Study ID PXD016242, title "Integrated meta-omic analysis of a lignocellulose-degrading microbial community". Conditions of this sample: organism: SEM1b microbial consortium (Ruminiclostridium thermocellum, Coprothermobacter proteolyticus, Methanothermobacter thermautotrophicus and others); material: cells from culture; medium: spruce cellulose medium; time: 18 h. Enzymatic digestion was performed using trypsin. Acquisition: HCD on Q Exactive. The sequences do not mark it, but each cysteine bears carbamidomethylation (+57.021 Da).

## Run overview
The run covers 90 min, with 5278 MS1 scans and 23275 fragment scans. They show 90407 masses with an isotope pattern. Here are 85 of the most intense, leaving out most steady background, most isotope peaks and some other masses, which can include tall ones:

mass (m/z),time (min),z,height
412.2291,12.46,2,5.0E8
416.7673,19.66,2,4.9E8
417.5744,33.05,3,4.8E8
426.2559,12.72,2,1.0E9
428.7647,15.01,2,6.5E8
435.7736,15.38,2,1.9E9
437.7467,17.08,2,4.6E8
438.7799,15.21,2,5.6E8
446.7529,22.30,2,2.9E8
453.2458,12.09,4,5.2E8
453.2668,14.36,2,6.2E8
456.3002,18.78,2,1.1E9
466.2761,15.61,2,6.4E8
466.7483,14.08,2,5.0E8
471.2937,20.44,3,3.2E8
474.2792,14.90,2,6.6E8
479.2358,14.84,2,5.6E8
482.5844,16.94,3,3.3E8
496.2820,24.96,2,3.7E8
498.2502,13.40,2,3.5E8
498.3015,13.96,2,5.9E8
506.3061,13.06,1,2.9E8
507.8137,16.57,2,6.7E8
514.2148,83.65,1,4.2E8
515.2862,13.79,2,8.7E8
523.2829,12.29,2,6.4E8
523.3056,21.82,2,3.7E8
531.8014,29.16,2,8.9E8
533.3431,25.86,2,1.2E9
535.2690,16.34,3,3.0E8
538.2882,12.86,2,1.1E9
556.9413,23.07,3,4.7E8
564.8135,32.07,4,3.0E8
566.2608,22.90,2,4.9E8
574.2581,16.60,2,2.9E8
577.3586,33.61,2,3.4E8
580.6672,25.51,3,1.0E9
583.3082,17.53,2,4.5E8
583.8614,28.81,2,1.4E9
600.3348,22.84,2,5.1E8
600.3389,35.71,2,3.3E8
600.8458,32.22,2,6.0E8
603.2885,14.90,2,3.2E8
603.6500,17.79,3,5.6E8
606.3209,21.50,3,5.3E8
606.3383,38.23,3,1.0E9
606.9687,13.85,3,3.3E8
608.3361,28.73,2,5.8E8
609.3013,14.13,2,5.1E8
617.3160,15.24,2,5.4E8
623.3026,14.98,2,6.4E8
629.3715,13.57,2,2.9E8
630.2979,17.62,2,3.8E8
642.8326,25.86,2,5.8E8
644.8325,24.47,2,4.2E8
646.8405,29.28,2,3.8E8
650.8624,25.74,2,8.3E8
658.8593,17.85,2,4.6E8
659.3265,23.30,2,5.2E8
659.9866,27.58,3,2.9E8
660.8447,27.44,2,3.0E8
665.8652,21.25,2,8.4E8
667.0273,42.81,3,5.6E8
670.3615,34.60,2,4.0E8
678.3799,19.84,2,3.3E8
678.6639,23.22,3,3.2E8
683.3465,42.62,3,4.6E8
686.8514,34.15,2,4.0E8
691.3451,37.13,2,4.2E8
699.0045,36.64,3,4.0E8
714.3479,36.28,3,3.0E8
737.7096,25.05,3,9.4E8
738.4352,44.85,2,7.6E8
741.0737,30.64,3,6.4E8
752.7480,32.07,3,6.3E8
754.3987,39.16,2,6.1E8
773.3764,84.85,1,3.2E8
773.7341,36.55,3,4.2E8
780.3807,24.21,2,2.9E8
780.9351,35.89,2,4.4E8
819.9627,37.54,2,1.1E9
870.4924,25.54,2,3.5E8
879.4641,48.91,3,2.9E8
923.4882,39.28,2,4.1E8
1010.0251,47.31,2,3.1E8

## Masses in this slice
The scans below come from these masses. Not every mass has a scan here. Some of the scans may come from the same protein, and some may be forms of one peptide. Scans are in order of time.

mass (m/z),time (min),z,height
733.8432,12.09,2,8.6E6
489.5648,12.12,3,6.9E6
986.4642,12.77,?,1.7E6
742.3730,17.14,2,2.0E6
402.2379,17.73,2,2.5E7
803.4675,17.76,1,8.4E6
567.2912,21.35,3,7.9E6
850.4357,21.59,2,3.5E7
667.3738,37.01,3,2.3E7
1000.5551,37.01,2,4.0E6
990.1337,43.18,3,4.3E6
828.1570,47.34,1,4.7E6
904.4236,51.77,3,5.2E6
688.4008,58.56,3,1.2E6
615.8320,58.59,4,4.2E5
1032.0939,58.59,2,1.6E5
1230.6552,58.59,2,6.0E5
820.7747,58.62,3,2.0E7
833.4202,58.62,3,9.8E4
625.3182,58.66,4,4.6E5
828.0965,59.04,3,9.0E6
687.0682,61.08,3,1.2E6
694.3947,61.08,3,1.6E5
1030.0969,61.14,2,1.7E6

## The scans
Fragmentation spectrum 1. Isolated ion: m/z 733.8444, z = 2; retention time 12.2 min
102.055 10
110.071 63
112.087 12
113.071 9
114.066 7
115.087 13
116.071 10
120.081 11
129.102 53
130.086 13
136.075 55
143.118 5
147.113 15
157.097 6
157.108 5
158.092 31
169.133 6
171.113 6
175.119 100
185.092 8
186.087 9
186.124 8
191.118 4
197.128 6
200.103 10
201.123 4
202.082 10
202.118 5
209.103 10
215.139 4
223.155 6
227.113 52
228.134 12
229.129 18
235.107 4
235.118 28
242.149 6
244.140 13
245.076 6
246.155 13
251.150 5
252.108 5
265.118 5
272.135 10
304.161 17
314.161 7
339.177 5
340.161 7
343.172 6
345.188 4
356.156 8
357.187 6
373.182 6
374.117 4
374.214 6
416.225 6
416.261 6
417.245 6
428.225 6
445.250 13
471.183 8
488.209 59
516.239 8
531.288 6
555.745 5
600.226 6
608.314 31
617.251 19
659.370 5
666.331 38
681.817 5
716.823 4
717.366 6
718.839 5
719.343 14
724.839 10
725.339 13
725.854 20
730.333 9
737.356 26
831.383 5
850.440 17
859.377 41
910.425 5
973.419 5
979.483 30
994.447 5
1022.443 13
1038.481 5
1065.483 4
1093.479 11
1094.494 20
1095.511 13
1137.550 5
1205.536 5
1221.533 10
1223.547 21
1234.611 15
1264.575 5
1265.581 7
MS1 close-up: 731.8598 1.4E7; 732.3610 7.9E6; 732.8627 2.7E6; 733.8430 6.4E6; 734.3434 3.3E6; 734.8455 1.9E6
Possible peptides: {"SREDEIEYAQAR": "99%"}
Protein: Argininosuccinate synthase (argG, A3DBU1, Acetivibrio thermocellus)
Fragment annotation:
| m/z | ion |
|---|---|
| 175.119 | y1 |
| 488.209 | b4 |
| 136.075 | Imm-Y |
| 227.113 | b2-NH3 |
| 859.377 | b7 |
| 158.092 | y1-NH3 |
| 608.314 | y5 |
| 979.483 | y8 |
| 737.356 | y6 |
| 1223.547 | y10 |
| 617.251 | b5 |
| 229.129 | y2-NH3 |
| 850.440 | y7 |
| 719.343 | y6-H2O |
| 244.140 | b2 |
| 246.155 | y2 |
| 445.250 | y4 |
| 1022.443 | b8 |
| 725.339 | prec-NH3^2 |
| 112.087 | Imm-R-NH3 |
| 1093.479 | b9 |
| 200.103 | int(AQ) |
| 102.055 | Imm-E |
| 724.839 | prec-H2O^2 |
| 1221.533 | b10 |
| 730.333 | b6 |
| 471.183 | b4-NH3 |
| 356.156 | b3-NH3 |
| 373.182 | b3 |
| 245.076 | int(ED) |
| 600.226 | b5-NH3 |
| 374.214 | y3 |
| 357.187 | y3-NH3 |
| 428.225 | y4-NH3 |
| 831.383 | a7 |
| 157.108 | y1-H2O |
| 994.447 | a8 |
| 1205.536 | y10-H2O |
| 681.817 | y11-NH3^2 |
| 345.188 | a3 |
| 1065.483 | a9 |
| 374.117 | int(EDE) |
| 235.107 | int(YA) |

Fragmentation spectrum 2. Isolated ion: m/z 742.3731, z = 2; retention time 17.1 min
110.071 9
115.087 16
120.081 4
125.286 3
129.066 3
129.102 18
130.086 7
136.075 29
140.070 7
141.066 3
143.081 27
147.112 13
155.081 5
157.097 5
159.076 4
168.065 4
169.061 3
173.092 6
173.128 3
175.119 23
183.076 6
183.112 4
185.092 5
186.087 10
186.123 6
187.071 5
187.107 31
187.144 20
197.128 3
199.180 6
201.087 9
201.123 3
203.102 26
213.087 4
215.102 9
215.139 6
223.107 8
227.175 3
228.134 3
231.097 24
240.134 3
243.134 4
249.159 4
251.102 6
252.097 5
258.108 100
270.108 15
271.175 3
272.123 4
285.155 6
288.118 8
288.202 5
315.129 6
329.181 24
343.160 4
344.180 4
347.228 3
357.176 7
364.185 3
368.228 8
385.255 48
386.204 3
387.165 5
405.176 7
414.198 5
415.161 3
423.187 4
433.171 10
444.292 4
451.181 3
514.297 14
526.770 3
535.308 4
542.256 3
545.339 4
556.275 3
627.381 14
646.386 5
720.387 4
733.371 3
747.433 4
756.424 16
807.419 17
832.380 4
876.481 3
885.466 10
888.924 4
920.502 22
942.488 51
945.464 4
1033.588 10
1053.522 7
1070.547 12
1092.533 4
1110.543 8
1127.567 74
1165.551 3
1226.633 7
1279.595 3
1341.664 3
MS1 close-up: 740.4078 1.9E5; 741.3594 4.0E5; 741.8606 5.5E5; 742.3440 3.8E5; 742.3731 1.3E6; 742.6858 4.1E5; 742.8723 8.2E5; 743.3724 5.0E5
Possible peptides: {"AADVGQGEELEPLR": "99%"}
Protein: Argininosuccinate synthase (argG, A3DBU1, Acetivibrio thermocellus)
Fragment annotation:
| m/z | ion |
|---|---|
| 258.108 | b3 |
| 1127.567 | y10 |
| 942.488 | y8 |
| 385.255 | y3 |
| 187.107 | int(DV-CO) |
| 143.081 | b2 |
| 329.181 | a4 |
| 175.119 | y1 |
| 129.102 | int(VG-CO) |
| 115.087 | a2 |
| 756.424 | y6 |
| 627.381 | y5 |
| 514.297 | y4 |
| 1070.547 | y9 |
| 186.087 | int(GQ) |
| 885.466 | y7 |
| 215.102 | int(DV) |
| 368.228 | y3-NH3 |
| 1110.543 | y10-NH3 |
| 357.176 | b4 |
| 1053.522 | y9-NH3 |
| 1226.633 | y11 |
| 215.139 | int(EL-CO) |
| 315.129 | int(QGE) |
| 285.155 | int(VGQ) |
| 187.071 | int(AD) |
| 414.198 | b5 |
| 157.097 | int(VG) |
| 288.202 | y2 |
| 272.123 | int(DVG) |
| 343.160 | int(ADVG) |
| 243.134 | int(EL) |
| 159.076 | int(AD-CO) |
| 526.770 | y9-H2O^2 |
| 1341.664 | y12 |
| 733.371 | prec-H2O^2 |
| 386.204 | a5 |
| 271.175 | y2-NH3 |
| 542.256 | b6 |

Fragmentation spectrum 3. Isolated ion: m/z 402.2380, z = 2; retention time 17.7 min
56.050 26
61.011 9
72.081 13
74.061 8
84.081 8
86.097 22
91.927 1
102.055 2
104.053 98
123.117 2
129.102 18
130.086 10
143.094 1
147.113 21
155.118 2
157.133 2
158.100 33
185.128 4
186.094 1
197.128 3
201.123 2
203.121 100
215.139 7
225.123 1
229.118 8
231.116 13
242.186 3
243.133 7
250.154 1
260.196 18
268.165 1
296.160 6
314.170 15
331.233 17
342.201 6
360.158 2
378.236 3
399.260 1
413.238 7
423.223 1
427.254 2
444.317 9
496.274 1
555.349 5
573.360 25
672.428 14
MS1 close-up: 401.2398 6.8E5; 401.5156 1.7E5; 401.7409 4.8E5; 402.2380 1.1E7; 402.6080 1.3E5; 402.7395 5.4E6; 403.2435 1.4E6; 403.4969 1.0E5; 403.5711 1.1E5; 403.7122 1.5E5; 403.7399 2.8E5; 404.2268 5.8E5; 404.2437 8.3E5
Possible peptides: {"MVEIALK": "99%"}
Protein: Argininosuccinate synthase (argG, A3DBU1, Acetivibrio thermocellus)
Fragment annotation:
| m/z | ion |
|---|---|
| 203.121 | a2 |
| 104.053 | Imm-M |
| 573.360 | y5 |
| 86.097 | Imm-L/I |
| 147.113 | y1 |
| 129.102 | y1-H2O |
| 260.196 | y2 |
| 331.233 | y3 |
| 314.170 | int(EIA) |
| 672.428 | y6 |
| 72.081 | Imm-V |
| 231.116 | b2 |
| 130.086 | y1-NH3 |
| 444.317 | y4 |
| 229.118 | int(VE) |
| 84.081 | Imm-K-NH3 |
| 243.133 | int(EI) |
| 413.238 | int(VEIA) |
| 215.139 | int(EI-CO) |
| 296.160 | int(EIA-H2O) |
| 342.201 | int(VEI) |
| 555.349 | y5-H2O |
| 185.128 | int(IA) |
| 242.186 | y2-H2O |
| 157.133 | int(IA-CO) |
| 427.254 | int(EIAL) |
| 201.123 | int(VE-CO) |
| 360.158 | b3 |
| 102.055 | Imm-E |
| 225.123 | int(EI-H2O) |

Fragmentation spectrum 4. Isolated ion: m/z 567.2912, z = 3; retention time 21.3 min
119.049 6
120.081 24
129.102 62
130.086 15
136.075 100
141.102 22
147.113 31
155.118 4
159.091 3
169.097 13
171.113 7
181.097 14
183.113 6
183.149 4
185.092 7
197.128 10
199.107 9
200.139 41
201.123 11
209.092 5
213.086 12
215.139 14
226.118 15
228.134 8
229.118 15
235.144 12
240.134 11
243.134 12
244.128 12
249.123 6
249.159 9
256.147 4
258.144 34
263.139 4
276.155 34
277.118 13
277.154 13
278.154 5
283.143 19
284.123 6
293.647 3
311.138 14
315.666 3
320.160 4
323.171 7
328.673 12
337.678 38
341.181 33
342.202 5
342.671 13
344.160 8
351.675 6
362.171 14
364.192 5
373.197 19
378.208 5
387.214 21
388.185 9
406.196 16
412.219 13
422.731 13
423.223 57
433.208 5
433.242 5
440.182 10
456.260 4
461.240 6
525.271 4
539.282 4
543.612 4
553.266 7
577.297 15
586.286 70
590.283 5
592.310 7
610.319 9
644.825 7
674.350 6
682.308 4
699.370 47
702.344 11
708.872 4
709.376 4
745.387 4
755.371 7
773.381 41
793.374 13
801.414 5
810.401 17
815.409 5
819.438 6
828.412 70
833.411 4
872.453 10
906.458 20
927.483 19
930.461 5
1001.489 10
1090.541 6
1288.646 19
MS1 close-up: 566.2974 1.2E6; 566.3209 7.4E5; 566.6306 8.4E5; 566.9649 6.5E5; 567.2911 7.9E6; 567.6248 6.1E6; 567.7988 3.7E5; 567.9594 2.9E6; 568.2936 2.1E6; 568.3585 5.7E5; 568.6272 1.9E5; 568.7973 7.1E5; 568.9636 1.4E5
Possible peptides: {"APDKPTYVEIYFEK": "99%"}
Protein: Argininosuccinate synthase (argG, A3DBU1, Acetivibrio thermocellus)
Fragment annotation:
| m/z | ion |
|---|---|
| 136.075 | Imm-Y |
| 828.412 | y6 |
| 586.286 | y4 |
| 129.102 | y1-H2O |
| 423.223 | y3 |
| 699.370 | y5 |
| 773.381 | b7 |
| 258.144 | y2-H2O |
| 276.155 | y2 |
| 341.181 | y5-H2O^2 |
| 147.113 | y1 |
| 120.081 | Imm-F |
| 141.102 | a2 |
| 283.143 | int(YF-CO) |
| 927.483 | y7 |
| 1288.646 | y10 |
| 810.401 | y6-H2O |
| 406.196 | y3-NH3 |
| 130.086 | y1-NH3 |
| 229.118 | int(VE) |
| 311.138 | int(YF) |
| 181.097 | int(PT-H2O) |
| 362.171 | int(PTY) |
| 215.139 | int(EI-CO) |
| 169.097 | b2 |
| 277.118 | int(FE) |
| 277.154 | int(IY) |
| 412.219 | b4 |
| 235.144 | int(YV-CO) |
| 213.086 | int(PD) |
| 244.128 | int(DK) |
| 243.134 | int(EI) |
| 702.344 | int(PDKPTY) |
| 201.123 | int(VE-CO) |
| 1001.489 | b9 |
| 872.453 | b8 |
| 440.182 | int(YFE) |
| 610.319 | b6 |
| 199.107 | int(PT) |
| 249.159 | int(IY-CO) |
| 344.160 | int(PTY-H2O) |
| 553.266 | int(EIYF) |
| 171.113 | int(PT-CO) |
| 755.371 | b7-H2O |
| 592.310 | b6-H2O |
| 644.825 | y10^2 |
| 185.092 | int(PD-CO) |
| 284.123 | b3 |
| 461.240 | int(PTYV) |
| 1090.541 | y8 |
| 249.123 | int(FE-CO) |
| 342.202 | int(VEI) |
| 590.283 | int(PTYVE) |
| 539.282 | int(PDKPT) |
| 745.387 | a7 |
| 709.376 | y11^2+i |
| 708.872 | y11^2 |
| 543.612 | y13^3 |
| 263.139 | int(YV) |
| 293.647 | y4^2 |

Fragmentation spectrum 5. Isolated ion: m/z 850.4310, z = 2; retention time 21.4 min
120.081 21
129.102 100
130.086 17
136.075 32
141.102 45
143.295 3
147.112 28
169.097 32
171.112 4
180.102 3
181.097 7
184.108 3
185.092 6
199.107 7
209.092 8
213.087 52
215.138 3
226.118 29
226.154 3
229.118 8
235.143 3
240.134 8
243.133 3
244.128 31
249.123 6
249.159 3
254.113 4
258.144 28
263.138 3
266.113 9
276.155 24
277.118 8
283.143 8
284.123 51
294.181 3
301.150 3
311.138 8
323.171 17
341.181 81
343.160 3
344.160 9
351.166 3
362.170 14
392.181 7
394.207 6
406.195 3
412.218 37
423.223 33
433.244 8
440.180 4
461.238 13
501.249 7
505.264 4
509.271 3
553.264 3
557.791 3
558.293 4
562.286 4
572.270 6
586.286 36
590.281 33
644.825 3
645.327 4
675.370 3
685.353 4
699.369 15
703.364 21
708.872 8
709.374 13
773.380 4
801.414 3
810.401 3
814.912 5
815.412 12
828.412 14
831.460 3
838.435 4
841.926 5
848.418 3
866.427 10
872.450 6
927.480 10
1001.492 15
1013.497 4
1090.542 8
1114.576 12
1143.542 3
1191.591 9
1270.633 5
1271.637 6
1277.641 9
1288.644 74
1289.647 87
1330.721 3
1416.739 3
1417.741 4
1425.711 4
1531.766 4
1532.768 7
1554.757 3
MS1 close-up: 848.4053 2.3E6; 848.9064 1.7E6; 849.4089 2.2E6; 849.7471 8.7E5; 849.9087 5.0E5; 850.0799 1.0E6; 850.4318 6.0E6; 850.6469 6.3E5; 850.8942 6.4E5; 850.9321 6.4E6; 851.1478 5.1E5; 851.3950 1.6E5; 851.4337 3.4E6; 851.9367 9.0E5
The same neutral mass as scan 4, in a different charge state and at about the same time. Shared peaks include that scan's y4, y5, y6, y7, y8, y10, y10^2 and y11^2.
Possible peptides: {"APDKPTYVEIYFEK": "99%"}
Protein: Argininosuccinate synthase (argG, A3DBU1, Acetivibrio thermocellus)
Fragment annotation:
| m/z | ion |
|---|---|
| 129.102 | y1-H2O |
| 1289.647 | y10+i |
| 341.181 | int(PDK) |
| 1288.644 | y10 |
| 213.087 | int(PD) |
| 284.123 | b3 |
| 141.102 | a2 |
| 412.218 | b4 |
| 586.286 | y4 |
| 590.281 | int(PTYVE) |
| 423.223 | y3 |
| 169.097 | b2 |
| 136.075 | Imm-Y |
| 244.128 | int(DK) |
| 258.144 | y2-H2O |
| 147.112 | y1 |
| 276.155 | y2 |
| 120.081 | Imm-F |
| 703.364 | int(PTYVEI) |
| 130.086 | y1-NH3 |
| 1001.492 | b9 |
| 699.369 | y5 |
| 828.412 | y6 |
| 362.170 | int(PTY) |
| 461.238 | int(PTYV) |
| 709.374 | y11^2+i |
| 1114.576 | b10 |
| 927.480 | y7 |
| 1191.591 | y9 |
| 344.160 | int(PTY-H2O) |
| 1277.641 | b11 |
| 266.113 | b3-H2O |
| 708.872 | y11^2 |
| 311.138 | int(YF) |
| 283.143 | int(YF-CO) |
| 229.118 | int(VE) |
| 277.118 | int(FE) |
| 1090.542 | y8 |
| 199.107 | int(PT) |
| 181.097 | int(PT-H2O) |
| 501.249 | b9^2 |
| 1532.768 | y12+i |
| 392.181 | int(YVE) |
| 394.207 | b4-H2O |
| 185.092 | int(PD-CO) |
| 872.450 | b8 |
| 249.123 | int(FE-CO) |
| 1271.637 | y10-H2O+i |
| 1270.633 | y10-H2O |
| 814.912 | y13^2 |
| 1531.766 | y12 |
| 645.327 | y10^2+i |
| 773.380 | b7 |
| 440.180 | int(YFE) |
| 1417.741 | y11+i |
| 505.264 | int(YVEI) |
| 171.112 | int(PT-CO) |
| 263.138 | int(YV) |
| 235.143 | int(YV-CO) |
| 509.271 | b5 |
| 226.154 | int(KP) |
| 406.195 | y3-NH3 |
| 1416.739 | y11 |
| 644.825 | y10^2 |
| 243.133 | int(EI) |
| 810.401 | y6-H2O |
| 215.138 | int(EI-CO) |
| 557.791 | b10^2 |
| 553.264 | int(EIYF) |

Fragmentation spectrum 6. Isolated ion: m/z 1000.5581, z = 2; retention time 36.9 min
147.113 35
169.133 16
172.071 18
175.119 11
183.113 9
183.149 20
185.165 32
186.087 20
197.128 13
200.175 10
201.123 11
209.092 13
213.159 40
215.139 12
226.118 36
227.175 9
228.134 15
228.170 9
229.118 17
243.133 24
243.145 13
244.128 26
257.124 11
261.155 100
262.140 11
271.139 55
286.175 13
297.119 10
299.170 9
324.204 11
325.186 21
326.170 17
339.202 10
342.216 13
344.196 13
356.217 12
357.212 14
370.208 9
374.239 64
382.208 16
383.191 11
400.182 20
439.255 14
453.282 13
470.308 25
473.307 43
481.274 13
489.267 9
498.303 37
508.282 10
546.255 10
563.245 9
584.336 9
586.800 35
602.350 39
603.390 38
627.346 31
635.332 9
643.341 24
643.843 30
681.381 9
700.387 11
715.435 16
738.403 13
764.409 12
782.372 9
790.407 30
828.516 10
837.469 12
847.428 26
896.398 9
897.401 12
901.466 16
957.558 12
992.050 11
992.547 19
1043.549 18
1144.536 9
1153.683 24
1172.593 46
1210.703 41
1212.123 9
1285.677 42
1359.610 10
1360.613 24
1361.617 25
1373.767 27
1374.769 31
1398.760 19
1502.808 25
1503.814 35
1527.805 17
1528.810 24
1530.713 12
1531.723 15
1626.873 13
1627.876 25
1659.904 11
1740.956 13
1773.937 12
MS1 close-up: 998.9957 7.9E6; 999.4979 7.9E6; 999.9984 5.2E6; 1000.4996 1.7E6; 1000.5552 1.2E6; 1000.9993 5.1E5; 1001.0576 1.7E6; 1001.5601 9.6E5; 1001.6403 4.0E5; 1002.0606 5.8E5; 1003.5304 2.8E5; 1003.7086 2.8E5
Possible peptides: {"KVNGVEYGPVELIEVLNK": "99%"}
Protein: Argininosuccinate synthase (argG, A3DBU1, Acetivibrio thermocellus)
Fragment annotation:
| m/z | ion |
|---|---|
| 261.155 | y2 |
| 374.239 | y3 |
| 271.139 | int(VNG) |
| 1172.593 | b11 |
| 473.307 | y4 |
| 1285.677 | b12 |
| 1210.703 | y11 |
| 213.159 | int(VL) |
| 602.350 | y5 |
| 498.303 | b5 |
| 1503.814 | y13+i |
| 586.800 | b11^2 |
| 147.113 | y1 |
| 185.165 | int(VL-CO) |
| 1374.769 | y12+i |
| 627.346 | b6 |
| 790.407 | b7 |
| 643.843 | b12^2+i |
| 1373.767 | y12 |
| 244.128 | y2-NH3 |
| 847.428 | b8 |
| 470.308 | a5 |
| 1502.808 | y13 |
| 1153.683 | y10 |
| 1528.810 | b14+i |
| 643.341 | b12^2 |
| 243.133 | int(EL) |
| 325.186 | b3-NH3 |
| 400.182 | int(NGVE) |
| 992.547 | prec-NH3^2+i |
| 1398.760 | b13 |
| 172.071 | int(NG) |
| 1043.549 | b10 |
| 326.170 | int(PVE) |
| 229.118 | int(VE) |
| 1527.805 | b14 |
| 382.208 | b4-NH3 |
| 169.133 | int(PV-CO) |
| 715.435 | y6 |
| 228.134 | int(LN) |
| 357.212 | y3-NH3 |
| 439.255 | int(PVEL) |
| 342.216 | b3 |
| 1626.873 | b15 |
| 197.128 | int(PV) |
| 481.274 | b5-NH3 |
| 243.145 | y2-H2O |
| 215.139 | int(EL-CO) |
| 764.409 | b14^2 |
| 356.217 | int(ELI) |
| 957.558 | y8 |
| 201.123 | int(VE-CO) |
| 992.050 | prec-NH3^2 |
| 324.204 | b3-H2O |
| 383.191 | int(GPVE) |
| 828.516 | y7 |
| 200.175 | a2 |
| 227.175 | int(LI) |
| 681.381 | int(PVELIE) |
| 228.170 | b2 |
| 584.336 | y5-H2O |
| 370.208 | int(VNGV) |

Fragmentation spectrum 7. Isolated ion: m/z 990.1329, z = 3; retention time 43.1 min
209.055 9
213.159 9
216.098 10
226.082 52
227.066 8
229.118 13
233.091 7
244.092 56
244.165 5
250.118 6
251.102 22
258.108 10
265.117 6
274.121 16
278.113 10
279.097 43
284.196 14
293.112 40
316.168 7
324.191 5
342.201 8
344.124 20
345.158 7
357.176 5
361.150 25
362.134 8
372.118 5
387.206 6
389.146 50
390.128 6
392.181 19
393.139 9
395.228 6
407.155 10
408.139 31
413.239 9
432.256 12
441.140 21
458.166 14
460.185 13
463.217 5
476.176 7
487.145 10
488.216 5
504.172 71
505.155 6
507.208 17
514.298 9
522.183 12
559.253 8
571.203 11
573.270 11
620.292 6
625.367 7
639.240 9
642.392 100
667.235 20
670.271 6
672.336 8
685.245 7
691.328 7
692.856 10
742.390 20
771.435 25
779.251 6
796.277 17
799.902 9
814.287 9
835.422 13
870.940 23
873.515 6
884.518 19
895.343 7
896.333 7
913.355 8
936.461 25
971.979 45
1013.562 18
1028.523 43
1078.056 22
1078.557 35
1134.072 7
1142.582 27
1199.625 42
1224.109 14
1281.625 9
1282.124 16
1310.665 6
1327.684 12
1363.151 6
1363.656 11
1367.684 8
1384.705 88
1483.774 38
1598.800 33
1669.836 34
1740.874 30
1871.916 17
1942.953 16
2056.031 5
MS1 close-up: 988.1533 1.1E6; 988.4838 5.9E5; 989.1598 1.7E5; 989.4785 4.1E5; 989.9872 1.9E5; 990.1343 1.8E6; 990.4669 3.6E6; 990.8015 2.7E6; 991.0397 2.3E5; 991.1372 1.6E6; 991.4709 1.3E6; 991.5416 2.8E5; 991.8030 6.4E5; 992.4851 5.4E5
Possible peptides: {"ENYDYEVIAMAADVGQGEELEPLREK": "99%"}
Protein: Argininosuccinate synthase (argG, A3DBU1, Acetivibrio thermocellus)
Fragment annotation:
| m/z | ion |
|---|---|
| 642.392 | y5 |
| 1384.705 | y12 |
| 504.172 | b4-H2O |
| 244.092 | b2 |
| 226.082 | b2-H2O |
| 389.146 | b3-H2O |
| 971.979 | y18^2 |
| 1028.523 | y19^2 |
| 279.097 | int(YD) |
| 1199.625 | y10 |
| 293.112 | int(YE) |
| 1483.774 | y13 |
| 1078.557 | y20^2+i |
| 1669.836 | y15 |
| 1598.800 | y14 |
| 408.139 | int(DYE) |
| 1740.874 | y16 |
| 1142.582 | y21^2 |
| 936.461 | y17^2 |
| 771.435 | y6 |
| 870.940 | y16^2 |
| 1078.056 | y20^2 |
| 251.102 | int(YD-CO) |
| 667.235 | b5-H2O |
| 742.390 | y13^2 |
| 392.181 | int(YEV) |
| 884.518 | y7 |
| 1013.562 | y8 |
| 507.208 | int(DYEV) |
| 796.277 | b6-H2O |
| 1871.916 | y17 |
| 1942.953 | y18 |
| 1282.124 | y23^2+i |
| 274.121 | int(AMA) |
| 1224.109 | y22^2 |
| 284.196 | int(VIA) |
| 835.422 | y15^2 |
| 229.118 | int(EV) |
| 1327.684 | y11 |
| 522.183 | b4 |
| 432.256 | y3 |
| 1363.656 | y24^2+i |
| 571.203 | int(YDYE) |
| 258.108 | int(AAD) |
| 278.113 | int(NY) |
| 407.155 | b3 |
| 692.856 | y12^2 |
| 216.098 | a2 |
| 814.287 | b6 |
| 1281.625 | y23^2 |
| 413.239 | int(EVIA) |
| 213.159 | int(VI) |
| 799.902 | y14^2 |
| 393.139 | int(NYD) |
| 1367.684 | y12-NH3 |
| 913.355 | b7 |
| 227.066 | b2-NH3 |
| 342.201 | int(EVI) |
| 685.245 | b5 |
| 896.333 | b7-NH3 |
| 316.168 | int(IAM) |
| 345.158 | int(AMAA) |
| 1134.072 | y21-NH3^2 |
| 895.343 | b7-H2O |
| 625.367 | y5-NH3 |
| 250.118 | int(NY-CO) |
| 265.117 | int(YE-CO) |
| 505.155 | b4-NH3 |
| 1310.665 | y11-NH3 |
| 387.206 | int(IAMA) |
| 1363.151 | y24^2 |
| 390.128 | b3-NH3 |
| 2056.031 | y19 |
| 324.191 | int(EVI-H2O) |
| 357.176 | int(AADV) |

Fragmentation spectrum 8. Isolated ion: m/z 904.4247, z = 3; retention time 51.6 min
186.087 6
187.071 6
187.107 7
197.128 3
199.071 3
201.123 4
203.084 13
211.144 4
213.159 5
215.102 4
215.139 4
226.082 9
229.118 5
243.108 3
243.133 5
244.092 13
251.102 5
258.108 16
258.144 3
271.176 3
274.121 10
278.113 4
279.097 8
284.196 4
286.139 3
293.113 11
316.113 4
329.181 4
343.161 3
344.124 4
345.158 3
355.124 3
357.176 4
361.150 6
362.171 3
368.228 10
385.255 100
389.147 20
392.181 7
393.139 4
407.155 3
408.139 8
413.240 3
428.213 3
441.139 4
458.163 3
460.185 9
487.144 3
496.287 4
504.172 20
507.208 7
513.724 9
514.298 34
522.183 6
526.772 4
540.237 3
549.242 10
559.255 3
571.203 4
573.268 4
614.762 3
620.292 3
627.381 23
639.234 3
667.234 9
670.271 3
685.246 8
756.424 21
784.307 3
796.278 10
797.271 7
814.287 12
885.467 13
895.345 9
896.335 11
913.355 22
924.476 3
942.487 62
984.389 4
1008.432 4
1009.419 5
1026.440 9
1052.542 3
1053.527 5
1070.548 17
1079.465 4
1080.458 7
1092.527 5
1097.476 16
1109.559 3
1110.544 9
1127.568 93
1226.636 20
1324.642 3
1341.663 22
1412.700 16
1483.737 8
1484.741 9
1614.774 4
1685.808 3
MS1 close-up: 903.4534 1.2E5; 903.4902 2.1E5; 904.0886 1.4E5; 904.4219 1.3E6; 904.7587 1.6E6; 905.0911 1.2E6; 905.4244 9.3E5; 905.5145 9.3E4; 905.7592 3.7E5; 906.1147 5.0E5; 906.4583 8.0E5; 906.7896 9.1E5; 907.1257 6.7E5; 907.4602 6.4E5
Relative to scan 7, this peptide measures about 257.12 Da lighter. Shared peaks include that scan's b2, b3, b4, b5, b6 and b7. Moved by the same mass: that scan's y6 to 514.298 (y4 here), y7 to 627.381 (y5 here), y8 to 756.424 (y6 here), y10 to 942.487 (y8 here), y11 to 1070.548 (y9 here).
Possible peptides: {"ENYDYEVIAMAADVGQGEELEPLR": "99%"}
Protein: Argininosuccinate synthase (argG, A3DBU1, Acetivibrio thermocellus)
Fragment annotation:
| m/z | ion |
|---|---|
| 385.255 | y3 |
| 1127.568 | y10 |
| 942.487 | y8 |
| 514.298 | y4 |
| 627.381 | y5 |
| 1341.663 | y12 |
| 913.355 | b7 |
| 756.424 | y6 |
| 1226.636 | y11 |
| 389.147 | b3-H2O |
| 504.172 | b4-H2O |
| 1070.548 | y9 |
| 258.108 | int(AAD) |
| 1097.476 | b9 |
| 1412.700 | y13 |
| 885.467 | y7 |
| 203.084 | int(AM) |
| 244.092 | b2 |
| 814.287 | b6 |
| 293.113 | int(YE) |
| 896.335 | b7-NH3 |
| 368.228 | y3-NH3 |
| 796.278 | b6-H2O |
| 274.121 | int(AMA) |
| 226.082 | b2-H2O |
| 1026.440 | b8 |
| 1484.741 | y14+i |
| 895.345 | b7-H2O |
| 1110.544 | y10-NH3 |
| 667.234 | b5-H2O |
| 279.097 | int(YD) |
| 408.139 | int(DYE) |
| 1483.737 | y14 |
| 685.246 | b5 |
| 187.107 | int(DV-CO) |
| 1080.458 | b9-NH3 |
| 392.181 | int(YEV) |
| 507.208 | int(DYEV) |
| 187.071 | int(AD) |
| 522.183 | b4 |
| 186.087 | int(GQ) |
| 213.159 | int(VI) |
| 229.118 | int(EV) |
| 1053.527 | y9-NH3 |
| 1009.419 | b8-NH3 |
| 243.133 | int(EL) |
| 251.102 | int(YD-CO) |
| 211.144 | int(PL) |
| 1079.465 | b9-H2O |
| 1008.432 | b8-H2O |
| 278.113 | int(NY) |
| 357.176 | int(AADV) |
| 496.287 | y4-H2O |
| 393.139 | int(NYD) |
| 571.203 | int(YDYE) |
| 1614.774 | y15 |
| 215.139 | int(EL-CO) |
| 201.123 | int(EV-CO) |
| 526.772 | y9-H2O^2 |
| 215.102 | int(DV) |
| 316.113 | int(GEE) |
| 284.196 | int(VIA) |
| 343.161 | int(ADVG) |
| 345.158 | int(AMAA) |
| 924.476 | y8-H2O |
| 1109.559 | y10-H2O |
| 407.155 | b3 |
| 243.108 | int(GQG) |
| 1685.808 | y16 |
| 1324.642 | y12-NH3 |
| 1052.542 | y9-H2O |
| 286.139 | int(ADV) |
| 413.240 | int(EVIA) |
| 271.176 | y2-NH3 |

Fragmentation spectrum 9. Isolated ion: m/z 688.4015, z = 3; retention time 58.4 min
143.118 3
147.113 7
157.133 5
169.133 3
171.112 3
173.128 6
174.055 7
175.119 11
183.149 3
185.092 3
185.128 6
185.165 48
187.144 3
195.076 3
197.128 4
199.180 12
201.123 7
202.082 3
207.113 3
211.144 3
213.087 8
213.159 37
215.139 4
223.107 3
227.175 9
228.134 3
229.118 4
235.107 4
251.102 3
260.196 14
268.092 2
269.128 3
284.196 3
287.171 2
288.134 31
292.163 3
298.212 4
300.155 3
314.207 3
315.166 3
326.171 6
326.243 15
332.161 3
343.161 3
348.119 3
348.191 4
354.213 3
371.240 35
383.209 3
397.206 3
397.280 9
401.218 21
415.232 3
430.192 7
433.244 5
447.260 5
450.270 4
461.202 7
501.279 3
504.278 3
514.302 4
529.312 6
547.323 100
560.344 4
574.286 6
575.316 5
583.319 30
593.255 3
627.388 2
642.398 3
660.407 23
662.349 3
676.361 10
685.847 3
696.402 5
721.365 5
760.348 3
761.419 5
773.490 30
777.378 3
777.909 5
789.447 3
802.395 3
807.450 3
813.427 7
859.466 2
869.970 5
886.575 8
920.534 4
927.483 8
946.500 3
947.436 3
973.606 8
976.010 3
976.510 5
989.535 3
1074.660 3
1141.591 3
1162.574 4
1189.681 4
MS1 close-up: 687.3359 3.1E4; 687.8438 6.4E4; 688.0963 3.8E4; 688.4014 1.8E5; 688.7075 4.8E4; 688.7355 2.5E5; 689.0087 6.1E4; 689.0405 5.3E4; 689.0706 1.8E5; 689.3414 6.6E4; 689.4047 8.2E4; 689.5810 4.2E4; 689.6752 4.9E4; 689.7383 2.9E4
Possible peptides: {"VILAYSGGLDTSIIIPW(kyn)LK": "90%"}
Protein: Argininosuccinate synthase (argG, A3DBU1, Acetivibrio thermocellus)
Fragment annotation:
| m/z | ion |
|---|---|
| 547.323 | y4 |
| 185.165 | a2 |
| 213.159 | b2 |
| 288.134 | int(PW(kyn)) |
| 773.490 | y6 |
| 660.407 | y5 |
| 401.218 | int(IPW(kyn)) |
| 326.243 | b3 |
| 260.196 | y2 |
| 199.180 | int(IL-CO) |
| 397.280 | b4 |
| 227.175 | int(IL) |
| 886.575 | y7 |
| 973.606 | y8 |
| 147.113 | y1 |
| 201.123 | int(SI) |
| 173.128 | int(SI-CO) |
| 529.312 | y9-NH3^2 |
| 185.128 | int(LA) |
| 157.133 | int(LA-CO) |
| 761.419 | b8 |
| 433.244 | y3-NH3 |
| 450.270 | y3 |
| 229.118 | int(LD) |
| 560.344 | b5 |
| 298.212 | int(ILA) |
| 1189.681 | y10 |
| 348.191 | int(LAY) |
| 514.302 | int(IIPW(kyn)) |
| 235.107 | int(AY) |
| 183.149 | int(IP-CO) |
| 143.118 | int(GL-CO) |
| 343.161 | int(GGLD) |
| 315.166 | int(SGGL) |
| 207.113 | int(AY-CO) |
| 211.144 | int(IP) |
| 251.102 | int(YS) |
| 202.082 | int(SGG) |
| 989.535 | b10 |
| 228.134 | int(GGL) |
| 223.107 | int(YS-CO) |
| 314.207 | int(SII) |
| 171.112 | int(GL) |
| 1074.660 | y9 |

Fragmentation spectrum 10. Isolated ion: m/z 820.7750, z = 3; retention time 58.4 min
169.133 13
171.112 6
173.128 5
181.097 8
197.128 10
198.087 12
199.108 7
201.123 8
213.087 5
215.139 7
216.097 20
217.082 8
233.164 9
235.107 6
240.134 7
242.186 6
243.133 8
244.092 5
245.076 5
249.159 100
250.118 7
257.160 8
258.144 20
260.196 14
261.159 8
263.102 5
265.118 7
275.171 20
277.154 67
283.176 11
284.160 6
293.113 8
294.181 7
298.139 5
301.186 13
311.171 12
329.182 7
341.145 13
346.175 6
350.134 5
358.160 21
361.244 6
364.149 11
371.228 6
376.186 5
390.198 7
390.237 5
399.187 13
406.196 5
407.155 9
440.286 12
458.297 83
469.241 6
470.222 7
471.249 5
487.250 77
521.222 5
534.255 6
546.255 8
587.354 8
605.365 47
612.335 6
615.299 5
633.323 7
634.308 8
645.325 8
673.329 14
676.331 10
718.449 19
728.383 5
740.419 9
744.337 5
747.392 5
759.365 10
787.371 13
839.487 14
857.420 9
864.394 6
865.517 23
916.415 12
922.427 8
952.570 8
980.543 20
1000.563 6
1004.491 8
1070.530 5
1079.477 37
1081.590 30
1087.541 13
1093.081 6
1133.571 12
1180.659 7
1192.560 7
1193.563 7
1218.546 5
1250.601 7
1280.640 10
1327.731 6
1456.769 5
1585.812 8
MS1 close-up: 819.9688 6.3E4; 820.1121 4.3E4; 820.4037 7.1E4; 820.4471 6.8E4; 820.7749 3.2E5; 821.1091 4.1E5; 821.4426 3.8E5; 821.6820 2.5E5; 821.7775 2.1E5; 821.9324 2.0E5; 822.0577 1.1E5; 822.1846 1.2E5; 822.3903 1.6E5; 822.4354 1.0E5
Possible peptides: {"IYIEDLKEEFVTDFIFPTLK": "90%"}
Protein: Argininosuccinate synthase (argG, A3DBU1, Acetivibrio thermocellus)
Fragment annotation:
| m/z | ion |
|---|---|
| 249.159 | a2 |
| 458.297 | y4 |
| 277.154 | b2 |
| 605.365 | y5 |
| 1081.590 | y9 |
| 865.517 | y7 |
| 358.160 | int(IED) |
| 980.543 | y8 |
| 718.449 | y6 |
| 260.196 | y2 |
| 1133.571 | b9 |
| 440.286 | y4-H2O |
| 364.149 | int(TDF) |
| 1280.640 | b10 |
| 587.354 | y5-H2O |
| 634.308 | b5 |
| 1585.812 | y13 |
| 294.181 | y5-H2O^2 |
| 1180.659 | y10 |
| 1327.731 | y11 |
| 371.228 | int(LKE) |
| 361.244 | y3 |
| 534.255 | int(KEEF) |
| 346.175 | int(FPT) |
| 242.186 | y2-H2O |
| 521.222 | int(YIED) |
| 390.237 | b3 |
| 1456.769 | y12 |
| 406.196 | int(YIE) |
| 376.186 | int(EFV) |
| 747.392 | b6 |

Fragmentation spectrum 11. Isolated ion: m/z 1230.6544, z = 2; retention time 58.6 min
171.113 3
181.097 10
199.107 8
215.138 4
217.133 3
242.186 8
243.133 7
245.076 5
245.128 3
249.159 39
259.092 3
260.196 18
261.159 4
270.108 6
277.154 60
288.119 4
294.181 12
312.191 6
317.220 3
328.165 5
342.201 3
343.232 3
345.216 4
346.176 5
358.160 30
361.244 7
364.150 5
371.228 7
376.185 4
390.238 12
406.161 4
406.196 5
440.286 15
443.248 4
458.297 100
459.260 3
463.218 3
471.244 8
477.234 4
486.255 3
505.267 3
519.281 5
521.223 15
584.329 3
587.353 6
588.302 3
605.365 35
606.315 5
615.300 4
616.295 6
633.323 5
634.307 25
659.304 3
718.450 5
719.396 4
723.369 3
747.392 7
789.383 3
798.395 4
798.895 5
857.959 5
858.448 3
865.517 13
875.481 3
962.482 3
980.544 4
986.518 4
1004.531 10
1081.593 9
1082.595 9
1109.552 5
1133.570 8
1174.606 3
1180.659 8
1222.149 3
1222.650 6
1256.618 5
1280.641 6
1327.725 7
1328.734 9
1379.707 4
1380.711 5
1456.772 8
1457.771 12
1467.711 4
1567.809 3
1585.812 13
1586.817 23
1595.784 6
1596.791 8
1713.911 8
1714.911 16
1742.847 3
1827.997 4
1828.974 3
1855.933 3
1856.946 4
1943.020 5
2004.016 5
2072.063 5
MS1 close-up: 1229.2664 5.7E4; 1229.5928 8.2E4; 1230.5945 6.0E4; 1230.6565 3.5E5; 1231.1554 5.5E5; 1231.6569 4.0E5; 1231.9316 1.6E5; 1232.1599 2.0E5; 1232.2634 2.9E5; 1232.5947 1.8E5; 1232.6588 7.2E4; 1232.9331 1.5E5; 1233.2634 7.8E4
Same neutral mass as scan 10, in a different charge state and at about the same time. Recurring here: that scan's y6, y7, y8, y9, y10, y11, y12 and y13.
Possible peptides: {"IYIEDLKEEFVTDFIFPTLK": "99%"}
Protein: Argininosuccinate synthase (argG, A3DBU1, Acetivibrio thermocellus)
Fragment annotation:
| m/z | ion |
|---|---|
| 458.297 | y4 |
| 277.154 | b2 |
| 249.159 | a2 |
| 605.365 | y5 |
| 358.160 | int(IED) |
| 634.307 | b5 |
| 1586.817 | y13+i |
| 260.196 | y2 |
| 1714.911 | y14+i |
| 440.286 | y4-H2O |
| 521.223 | int(YIED) |
| 1585.812 | y13 |
| 865.517 | y7 |
| 294.181 | int(PTL-H2O) |
| 1457.771 | y12+i |
| 390.238 | b3 |
| 1004.531 | b8 |
| 181.097 | int(PT-H2O) |
| 1082.595 | y9+i |
| 1081.593 | y9 |
| 1328.734 | y11+i |
| 1133.570 | b9 |
| 471.244 | int(IEDL) |
| 1180.659 | y10 |
| 1596.791 | b13+i |
| 1456.772 | y12 |
| 199.107 | int(PT) |
| 242.186 | y2-H2O |
| 1713.911 | y14 |
| 371.228 | int(LKE) |
| 361.244 | y3 |
| 243.133 | int(IE) |
| 747.392 | b6 |
| 1327.725 | y11 |
| 1280.641 | b10 |
| 616.295 | b5-H2O |
| 1595.784 | b13 |
| 312.191 | int(PTL) |
| 587.353 | y5-H2O |
| 718.450 | y6 |
| 798.895 | b13^2+i |
| 328.165 | int(FPT-H2O) |
| 364.150 | int(TDF) |
| 519.281 | b4 |
| 606.315 | a5 |
| 406.196 | int(YIE) |
| 346.176 | int(FPT) |
| 245.076 | int(ED) |
| 1380.711 | b11+i |
| 1856.946 | b15+i |
| 798.395 | b13^2 |
| 986.518 | b8-H2O |
| 406.161 | int(EEF) |
| 215.138 | int(TL) |
| 980.544 | y8 |
| 1379.707 | b11 |
| 477.234 | int(EFVT) |
| 261.159 | int(FI) |
| 719.396 | a6 |
| 376.185 | int(EFV) |
| 1742.847 | b14 |
| 1567.809 | y13-H2O |
| 463.218 | int(FVTD) |
| 171.113 | int(PT-CO) |
| 1855.933 | b15 |
| 343.232 | y3-H2O |
| 459.260 | int(IFPT) |
| 259.092 | int(EE) |
| 875.481 | b7 |
| 486.255 | int(EDLK) |
| 245.128 | int(FP) |
| 789.383 | b13-H2O^2 |
| 217.133 | int(FP-CO) |

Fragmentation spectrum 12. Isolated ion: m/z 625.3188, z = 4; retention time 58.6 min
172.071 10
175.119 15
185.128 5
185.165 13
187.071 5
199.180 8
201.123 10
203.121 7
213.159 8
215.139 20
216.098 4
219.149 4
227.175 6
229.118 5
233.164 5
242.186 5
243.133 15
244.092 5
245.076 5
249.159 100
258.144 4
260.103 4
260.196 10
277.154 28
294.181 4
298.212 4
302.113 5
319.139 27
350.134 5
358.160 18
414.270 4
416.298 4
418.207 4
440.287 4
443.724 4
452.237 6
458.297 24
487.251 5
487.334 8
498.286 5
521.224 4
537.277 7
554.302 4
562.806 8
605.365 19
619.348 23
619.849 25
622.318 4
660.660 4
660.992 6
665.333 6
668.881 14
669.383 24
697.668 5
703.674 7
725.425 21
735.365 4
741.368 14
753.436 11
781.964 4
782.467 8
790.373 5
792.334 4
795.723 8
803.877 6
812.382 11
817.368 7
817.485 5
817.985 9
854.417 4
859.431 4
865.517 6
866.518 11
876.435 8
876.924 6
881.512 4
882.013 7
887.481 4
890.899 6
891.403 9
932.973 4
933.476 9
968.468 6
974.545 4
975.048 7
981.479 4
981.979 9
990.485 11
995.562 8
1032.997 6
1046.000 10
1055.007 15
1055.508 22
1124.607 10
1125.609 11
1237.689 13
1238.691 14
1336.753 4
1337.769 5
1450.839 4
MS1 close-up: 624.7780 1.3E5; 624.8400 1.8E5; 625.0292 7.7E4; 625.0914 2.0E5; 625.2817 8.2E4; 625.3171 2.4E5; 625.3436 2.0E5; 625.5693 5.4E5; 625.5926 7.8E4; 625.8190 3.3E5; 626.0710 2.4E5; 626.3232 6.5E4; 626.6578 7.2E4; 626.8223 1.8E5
Compared with scan 10, the neutral mass is about 37.94 Da heavier. Recurring here: scan 10's b2, y2, y4, y5 and y7.
Possible peptides: {"IYIEDLKEEFVTDFIFPTLK with a potassium ion in place of a proton (+37.956 Da); the site is not settled": "90%"}
Protein: Argininosuccinate synthase (argG, A3DBU1, Acetivibrio thermocellus)
Fragment annotation:
| m/z | ion |
|---|---|
| 249.159 | a2 |
| 277.154 | b2 |
| 458.297 | y4 |
| 1055.508 | y17^2+i |
| 605.365 | y5 |
| 358.160 | int(IED) |
| 1055.007 | y17^2 |
| 741.368 | y18^3 |
| 990.485 | y16^2 |
| 812.382 | y13^2 |
| 1046.000 | y17-H2O^2 |
| 260.196 | y2 |
| 891.403 | b14^2+i |
| 981.979 | y16-NH3^2 |
| 795.723 | y19^3 |
| 876.435 | y14^2 |
| 703.674 | y17^3 |
| 817.368 | b13^2 |
| 890.899 | b14^2 |
| 865.517 | y7 |
| 803.877 | y13-NH3^2 |
| 660.992 | y16^3+i |
| 242.186 | y2-H2O |
| 440.287 | y4-H2O |
| 294.181 | y5-H2O^2 |
| 660.660 | y16^3 |
| 521.224 | int(YIED) |
| 932.973 | y15^2 |
| 981.479 | y16-H2O^2 |
| 622.318 | y15^3 |

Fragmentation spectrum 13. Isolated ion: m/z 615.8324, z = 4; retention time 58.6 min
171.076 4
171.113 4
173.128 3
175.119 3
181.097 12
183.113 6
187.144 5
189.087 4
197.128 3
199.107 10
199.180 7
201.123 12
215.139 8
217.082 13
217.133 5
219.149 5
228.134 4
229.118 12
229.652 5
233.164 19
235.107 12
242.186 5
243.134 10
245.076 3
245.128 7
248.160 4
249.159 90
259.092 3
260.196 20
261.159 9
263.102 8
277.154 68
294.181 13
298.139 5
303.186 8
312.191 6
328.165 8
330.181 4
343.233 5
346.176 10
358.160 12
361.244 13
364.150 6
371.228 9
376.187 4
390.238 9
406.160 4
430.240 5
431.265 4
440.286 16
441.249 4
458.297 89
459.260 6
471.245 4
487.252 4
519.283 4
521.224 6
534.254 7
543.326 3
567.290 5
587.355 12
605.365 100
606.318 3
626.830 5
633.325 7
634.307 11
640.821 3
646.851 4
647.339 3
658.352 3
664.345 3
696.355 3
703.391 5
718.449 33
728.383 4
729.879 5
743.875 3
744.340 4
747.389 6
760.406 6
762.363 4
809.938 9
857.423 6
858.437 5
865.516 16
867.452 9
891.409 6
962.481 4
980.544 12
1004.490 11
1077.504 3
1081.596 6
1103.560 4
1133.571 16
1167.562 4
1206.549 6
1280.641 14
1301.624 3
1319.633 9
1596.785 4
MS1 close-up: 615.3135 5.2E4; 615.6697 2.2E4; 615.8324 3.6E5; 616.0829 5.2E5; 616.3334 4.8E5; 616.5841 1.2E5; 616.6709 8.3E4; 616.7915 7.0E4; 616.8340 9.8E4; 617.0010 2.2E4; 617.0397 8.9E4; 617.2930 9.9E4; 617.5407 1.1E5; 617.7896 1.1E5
The same neutral mass as scan 10, in a different charge state and at about the same time. The peaks in common include scan 10's y2, y3, y4, y5, y6, y7, y8 and y9.
Possible peptides: {"IYIEDLKEEFVTDFIFPTLK": "99%"}
Protein: Argininosuccinate synthase (argG, A3DBU1, Acetivibrio thermocellus)
Fragment annotation:
| m/z | ion |
|---|---|
| 605.365 | y5 |
| 249.159 | a2 |
| 458.297 | y4 |
| 277.154 | b2 |
| 718.449 | y6 |
| 260.196 | y2 |
| 233.164 | int(FI-CO) |
| 440.286 | y4-H2O |
| 1133.571 | b9 |
| 865.516 | y7 |
| 1280.641 | b10 |
| 361.244 | y3 |
| 217.082 | int(TD) |
| 294.181 | y5-H2O^2 |
| 235.107 | int(DF-CO) |
| 181.097 | int(PT-H2O) |
| 229.118 | int(DL) |
| 587.355 | y5-H2O |
| 358.160 | int(IED) |
| 980.544 | y8 |
| 201.123 | int(VT) |
| 634.307 | b5 |
| 199.107 | int(PT) |
| 346.176 | int(FPT) |
| 243.134 | int(IE) |
| 261.159 | int(FI) |
| 371.228 | int(LKE) |
| 390.238 | b3 |
| 303.186 | y5^2 |
| 215.139 | int(TL) |
| 263.102 | int(DF) |
| 328.165 | int(FPT-H2O) |
| 245.128 | int(FP) |
| 534.254 | int(KEEF) |
| 459.260 | int(IFPT) |
| 1081.596 | y9 |
| 183.113 | int(VT-H2O) |
| 747.389 | b6 |
| 364.150 | int(TDF) |
| 312.191 | int(PTL) |
| 521.224 | int(YIED) |
| 229.652 | y4^2 |
| 217.133 | int(FP-CO) |
| 187.144 | int(TL-CO) |
| 242.186 | y2-H2O |
| 343.233 | y3-H2O |
| 567.290 | b9^2 |
| 171.113 | int(PT-CO) |
| 471.245 | int(IEDL) |
| 376.187 | int(EFV) |
| 189.087 | int(TD-CO) |
| 519.283 | b4 |
| 406.160 | int(EEF) |
| 173.128 | int(VT-CO) |
| 197.128 | int(TL-H2O) |
| 259.092 | int(EE) |
| 640.821 | b10^2 |
| 245.076 | int(ED) |

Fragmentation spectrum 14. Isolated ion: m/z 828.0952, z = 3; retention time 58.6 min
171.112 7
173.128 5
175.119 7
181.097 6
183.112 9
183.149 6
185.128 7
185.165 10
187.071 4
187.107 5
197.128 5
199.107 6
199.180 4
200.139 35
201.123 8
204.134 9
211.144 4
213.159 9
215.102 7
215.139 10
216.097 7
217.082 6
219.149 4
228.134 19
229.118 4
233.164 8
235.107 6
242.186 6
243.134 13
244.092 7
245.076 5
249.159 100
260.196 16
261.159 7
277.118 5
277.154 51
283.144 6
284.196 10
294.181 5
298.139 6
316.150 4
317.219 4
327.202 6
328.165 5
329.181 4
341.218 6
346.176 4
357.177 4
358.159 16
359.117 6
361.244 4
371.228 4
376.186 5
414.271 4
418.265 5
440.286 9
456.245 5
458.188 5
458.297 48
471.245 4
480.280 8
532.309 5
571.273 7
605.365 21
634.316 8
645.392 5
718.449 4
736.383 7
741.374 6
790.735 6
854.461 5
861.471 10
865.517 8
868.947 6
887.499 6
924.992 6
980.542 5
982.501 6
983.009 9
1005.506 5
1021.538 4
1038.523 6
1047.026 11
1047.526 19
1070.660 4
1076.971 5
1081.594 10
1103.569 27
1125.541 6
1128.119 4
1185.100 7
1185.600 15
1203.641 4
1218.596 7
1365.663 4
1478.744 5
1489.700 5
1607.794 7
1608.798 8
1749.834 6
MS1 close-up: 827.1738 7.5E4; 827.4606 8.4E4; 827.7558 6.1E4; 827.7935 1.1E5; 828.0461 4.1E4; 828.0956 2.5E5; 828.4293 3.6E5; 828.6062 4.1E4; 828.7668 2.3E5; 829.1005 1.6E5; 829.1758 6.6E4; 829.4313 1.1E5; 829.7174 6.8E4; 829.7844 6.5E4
Possible peptides: none found

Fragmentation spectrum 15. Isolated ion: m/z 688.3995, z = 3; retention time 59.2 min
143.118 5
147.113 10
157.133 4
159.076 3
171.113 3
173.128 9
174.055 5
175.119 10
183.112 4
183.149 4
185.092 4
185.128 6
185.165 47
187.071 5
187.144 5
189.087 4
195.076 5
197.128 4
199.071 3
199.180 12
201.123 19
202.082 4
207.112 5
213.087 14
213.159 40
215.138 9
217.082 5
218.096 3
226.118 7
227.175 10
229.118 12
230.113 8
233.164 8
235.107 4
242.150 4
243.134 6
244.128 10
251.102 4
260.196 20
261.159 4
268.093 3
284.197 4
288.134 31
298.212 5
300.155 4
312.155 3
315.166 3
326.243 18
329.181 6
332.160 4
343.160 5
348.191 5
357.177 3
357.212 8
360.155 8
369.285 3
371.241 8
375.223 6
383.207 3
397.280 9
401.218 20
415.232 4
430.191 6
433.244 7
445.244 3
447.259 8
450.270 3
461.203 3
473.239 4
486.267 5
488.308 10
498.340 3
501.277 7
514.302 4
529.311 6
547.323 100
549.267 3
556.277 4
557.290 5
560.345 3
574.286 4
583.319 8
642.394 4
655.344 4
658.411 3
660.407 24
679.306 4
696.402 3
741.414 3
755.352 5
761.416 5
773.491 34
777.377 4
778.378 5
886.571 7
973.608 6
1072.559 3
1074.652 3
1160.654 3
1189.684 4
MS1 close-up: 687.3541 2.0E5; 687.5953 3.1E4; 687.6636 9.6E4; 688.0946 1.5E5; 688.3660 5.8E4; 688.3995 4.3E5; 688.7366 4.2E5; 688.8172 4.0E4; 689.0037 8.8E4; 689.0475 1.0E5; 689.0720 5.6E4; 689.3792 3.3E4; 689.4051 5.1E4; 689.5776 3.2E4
Same precursor as scan 9. The peaks in common include scan 9's y3, y4, y5, y6, y7, y8, y9 and y10.
Possible peptides: {"VILAYSGGLDTSIIIPW(kyn)LK": "90%"}
Protein: Argininosuccinate synthase (argG, A3DBU1, Acetivibrio thermocellus)
Fragment annotation:
| m/z | ion |
|---|---|
| 547.323 | y4 |
| 185.165 | a2 |
| 213.159 | b2 |
| 773.491 | y6 |
| 288.134 | int(PW(kyn)) |
| 660.407 | y5 |
| 260.196 | y2 |
| 401.218 | int(IPW(kyn)) |
| 201.123 | int(SI) |
| 326.243 | b3 |
| 199.180 | int(IL-CO) |
| 229.118 | int(LD) |
| 227.175 | int(IL) |
| 147.113 | y1 |
| 397.280 | b4 |
| 173.128 | int(SI-CO) |
| 433.244 | y3-NH3 |
| 886.571 | y7 |
| 185.128 | int(LA) |
| 529.311 | y4-H2O |
| 973.608 | y8 |
| 298.212 | int(ILA) |
| 761.416 | b8 |
| 207.112 | int(AY-CO) |
| 217.082 | int(DT) |
| 348.191 | int(LAY) |
| 143.118 | int(GL-CO) |
| 343.160 | int(GGLD) |
| 235.107 | int(AY) |
| 202.082 | int(SGG) |
| 514.302 | int(IIPW(kyn)) |
| 189.087 | int(TS) |
| 1189.684 | y10 |
| 157.133 | int(LA-CO) |
| 183.112 | int(SI-H2O) |
| 251.102 | int(YS) |
| 1074.652 | y9 |
| 199.071 | int(DT-H2O) |
| 560.345 | b5 |
| 369.285 | a4 |
| 171.113 | int(GL) |
| 1072.559 | b11-H2O |
| 315.166 | int(SGGL) |
| 450.270 | y3 |

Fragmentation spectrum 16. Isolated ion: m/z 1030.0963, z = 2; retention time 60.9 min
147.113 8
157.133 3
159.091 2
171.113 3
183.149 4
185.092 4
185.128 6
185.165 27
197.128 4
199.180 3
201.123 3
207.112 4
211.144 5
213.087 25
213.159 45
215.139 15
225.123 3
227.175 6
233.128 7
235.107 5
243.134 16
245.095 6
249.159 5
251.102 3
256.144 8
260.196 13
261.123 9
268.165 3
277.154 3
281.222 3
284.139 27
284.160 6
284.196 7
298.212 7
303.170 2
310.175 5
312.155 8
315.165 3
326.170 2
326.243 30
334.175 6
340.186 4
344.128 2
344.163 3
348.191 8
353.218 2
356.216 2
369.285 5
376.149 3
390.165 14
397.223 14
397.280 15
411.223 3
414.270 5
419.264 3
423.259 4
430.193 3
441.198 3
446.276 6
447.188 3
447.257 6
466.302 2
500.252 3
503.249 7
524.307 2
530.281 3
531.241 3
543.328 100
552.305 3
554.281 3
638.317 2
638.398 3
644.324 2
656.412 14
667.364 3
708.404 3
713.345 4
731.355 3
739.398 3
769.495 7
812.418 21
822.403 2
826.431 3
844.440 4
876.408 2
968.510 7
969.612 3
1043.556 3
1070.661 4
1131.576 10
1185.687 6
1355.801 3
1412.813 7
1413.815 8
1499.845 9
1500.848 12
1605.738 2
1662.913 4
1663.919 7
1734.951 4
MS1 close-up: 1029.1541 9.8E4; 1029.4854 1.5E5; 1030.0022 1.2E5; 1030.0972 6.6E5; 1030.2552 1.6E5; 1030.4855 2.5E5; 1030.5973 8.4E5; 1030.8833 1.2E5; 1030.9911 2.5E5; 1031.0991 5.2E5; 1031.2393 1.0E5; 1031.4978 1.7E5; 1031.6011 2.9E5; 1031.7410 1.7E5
Relative to scan 15, this peptide measures about 4.00 Da lighter. The peaks in common include scan 15's b2, b3, b4, y1 and y2. Shifted by that mass: that scan's y3 to 446.276, y4 to 543.328, y5 to 656.412, y6 to 769.495, y8 to 969.612.
Possible peptides: {"VILAYSGGLDTSIIIPWLK": "99%"}
Protein: Argininosuccinate synthase (argG, A3DBU1, Acetivibrio thermocellus)
Fragment annotation:
| m/z | ion |
|---|---|
| 543.328 | y4 |
| 213.159 | b2 |
| 326.243 | b3 |
| 185.165 | a2 |
| 284.139 | int(PW) |
| 397.280 | b4 |
| 397.223 | int(IPW) |
| 656.412 | y5 |
| 260.196 | y2 |
| 1500.848 | y14+i |
| 1499.845 | y14 |
| 256.144 | int(PW-CO) |
| 147.113 | y1 |
| 348.191 | int(LAY) |
| 1413.815 | y13+i |
| 1663.919 | y15+i |
| 298.212 | int(ILA) |
| 769.495 | y6 |
| 1412.813 | y13 |
| 446.276 | y3 |
| 227.175 | int(IL) |
| 1185.687 | y10 |
| 185.128 | int(LA) |
| 235.107 | int(AY) |
| 369.285 | a4 |
| 211.144 | int(IP) |
| 1662.913 | y15 |
| 207.112 | int(AY-CO) |
| 1070.661 | y9 |
| 183.149 | int(IP-CO) |
| 1355.801 | y12 |
| 199.180 | int(IL-CO) |
| 201.123 | int(SI) |
| 251.102 | int(YS) |
| 969.612 | y8 |
| 171.113 | int(GL) |
| 315.165 | int(SGGL) |
| 157.133 | int(LA-CO) |
| 159.091 | Imm-W |

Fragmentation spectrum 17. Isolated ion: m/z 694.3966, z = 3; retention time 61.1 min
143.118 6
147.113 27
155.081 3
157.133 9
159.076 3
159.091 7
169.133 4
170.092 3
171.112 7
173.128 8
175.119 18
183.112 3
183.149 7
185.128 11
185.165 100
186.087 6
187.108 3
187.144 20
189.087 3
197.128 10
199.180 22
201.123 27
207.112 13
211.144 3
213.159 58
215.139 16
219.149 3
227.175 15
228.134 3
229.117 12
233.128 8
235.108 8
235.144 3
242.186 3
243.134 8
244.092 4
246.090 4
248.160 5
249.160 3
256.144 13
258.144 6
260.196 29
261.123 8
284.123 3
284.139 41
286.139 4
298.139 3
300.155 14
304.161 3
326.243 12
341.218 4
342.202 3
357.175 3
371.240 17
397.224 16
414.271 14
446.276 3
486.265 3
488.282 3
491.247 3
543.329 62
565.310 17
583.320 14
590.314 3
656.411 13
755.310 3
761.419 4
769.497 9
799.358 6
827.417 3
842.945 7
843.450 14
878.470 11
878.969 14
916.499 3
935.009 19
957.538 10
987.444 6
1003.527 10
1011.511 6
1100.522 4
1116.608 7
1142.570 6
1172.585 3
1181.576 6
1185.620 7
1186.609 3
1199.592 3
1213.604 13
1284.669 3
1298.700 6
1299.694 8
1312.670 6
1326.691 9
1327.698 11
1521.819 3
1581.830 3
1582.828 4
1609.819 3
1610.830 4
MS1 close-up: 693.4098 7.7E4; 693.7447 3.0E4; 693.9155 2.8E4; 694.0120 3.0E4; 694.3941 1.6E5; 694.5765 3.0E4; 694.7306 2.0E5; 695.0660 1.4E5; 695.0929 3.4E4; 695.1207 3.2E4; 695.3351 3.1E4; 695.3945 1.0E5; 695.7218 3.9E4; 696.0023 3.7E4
Compared with scan 16, the neutral mass is about 21.99 Da heavier. The peaks in common include scan 16's b2, b3, y1, y2, y3, y4, y5 and y6. Shifted by that mass: scan 16's y14 to 1521.819.
Possible peptides: {"VILAYSGGLDTSIIIPWLK and a sodium ion in place of a proton (+21.982 Da), position not fixed by the fragments": "90%"}
Protein: Argininosuccinate synthase (argG, A3DBU1, Acetivibrio thermocellus)
Fragment annotation:
| m/z | ion |
|---|---|
| 185.165 | a2 |
| 543.329 | y4 |
| 213.159 | b2 |
| 260.196 | y2 |
| 147.113 | y1 |
| 935.009 | y17^2 |
| 397.224 | int(IPW) |
| 878.969 | y16^2+i |
| 656.411 | y5 |
| 326.243 | b3 |
| 878.470 | y16^2 |
| 769.497 | y6 |
| 159.091 | Imm-W |
| 842.945 | y15^2 |
| 1011.511 | b10 |
| 1312.670 | b13 |
| 1181.576 | b12-H2O |
| 761.419 | b8 |
| 1199.592 | b12 |
| 1521.819 | y14 |
| 242.186 | y2-H2O |
| 228.134 | int(GGL) |
| 446.276 | y3 |

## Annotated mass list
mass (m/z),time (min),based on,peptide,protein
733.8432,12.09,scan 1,SREDEIEYAQAR,argG
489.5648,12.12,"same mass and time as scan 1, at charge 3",SREDEIEYAQAR,argG
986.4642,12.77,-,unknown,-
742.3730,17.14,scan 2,AADVGQGEELEPLR,argG
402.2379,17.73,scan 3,MVEIALK,argG
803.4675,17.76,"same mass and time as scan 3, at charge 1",MVEIALK,argG
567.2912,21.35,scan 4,APDKPTYVEIYFEK,argG
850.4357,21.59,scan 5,APDKPTYVEIYFEK,argG
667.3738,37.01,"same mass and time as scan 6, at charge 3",KVNGVEYGPVELIEVLNK,argG
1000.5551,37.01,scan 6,KVNGVEYGPVELIEVLNK,argG
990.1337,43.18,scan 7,ENYDYEVIAMAADVGQGEELEPLREK,argG
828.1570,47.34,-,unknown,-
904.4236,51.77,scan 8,ENYDYEVIAMAADVGQGEELEPLR,argG
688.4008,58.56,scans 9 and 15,VILAYSGGLDTSIIIPW(kyn)LK,argG
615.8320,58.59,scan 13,IYIEDLKEEFVTDFIFPTLK,argG
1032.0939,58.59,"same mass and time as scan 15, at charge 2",VILAYSGGLDTSIIIPW(kyn)LK,argG
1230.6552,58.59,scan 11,IYIEDLKEEFVTDFIFPTLK,argG
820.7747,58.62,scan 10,IYIEDLKEEFVTDFIFPTLK,argG
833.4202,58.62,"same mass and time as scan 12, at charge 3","IYIEDLKEEFVTDFIFPTLK, carrying a potassium ion in place of a proton (+37.956 Da) at an undetermined site",argG
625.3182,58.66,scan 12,IYIEDLKEEFVTDFIFPTLK + a potassium ion in place of a proton (+37.956 Da) (site open),argG
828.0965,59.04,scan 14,unknown,-
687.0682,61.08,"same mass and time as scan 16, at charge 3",VILAYSGGLDTSIIIPWLK,argG
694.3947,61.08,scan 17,VILAYSGGLDTSIIIPWLK + a sodium ion in place of a proton (+21.982 Da) (site open),argG
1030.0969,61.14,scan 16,VILAYSGGLDTSIIIPWLK,argG

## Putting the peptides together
- Scans 1, 2, 3, 4, 5, 6, 7, 8, 9, 10, 11, 12, 13, 15, 16 and 17: 9 peptides of Argininosuccinate synthase (argG, A3DBU1, Acetivibrio thermocellus). These scans cover residues 7-51, 60-79, 103-109, 153-164, 214-227 and 232-249 of its 405 residues.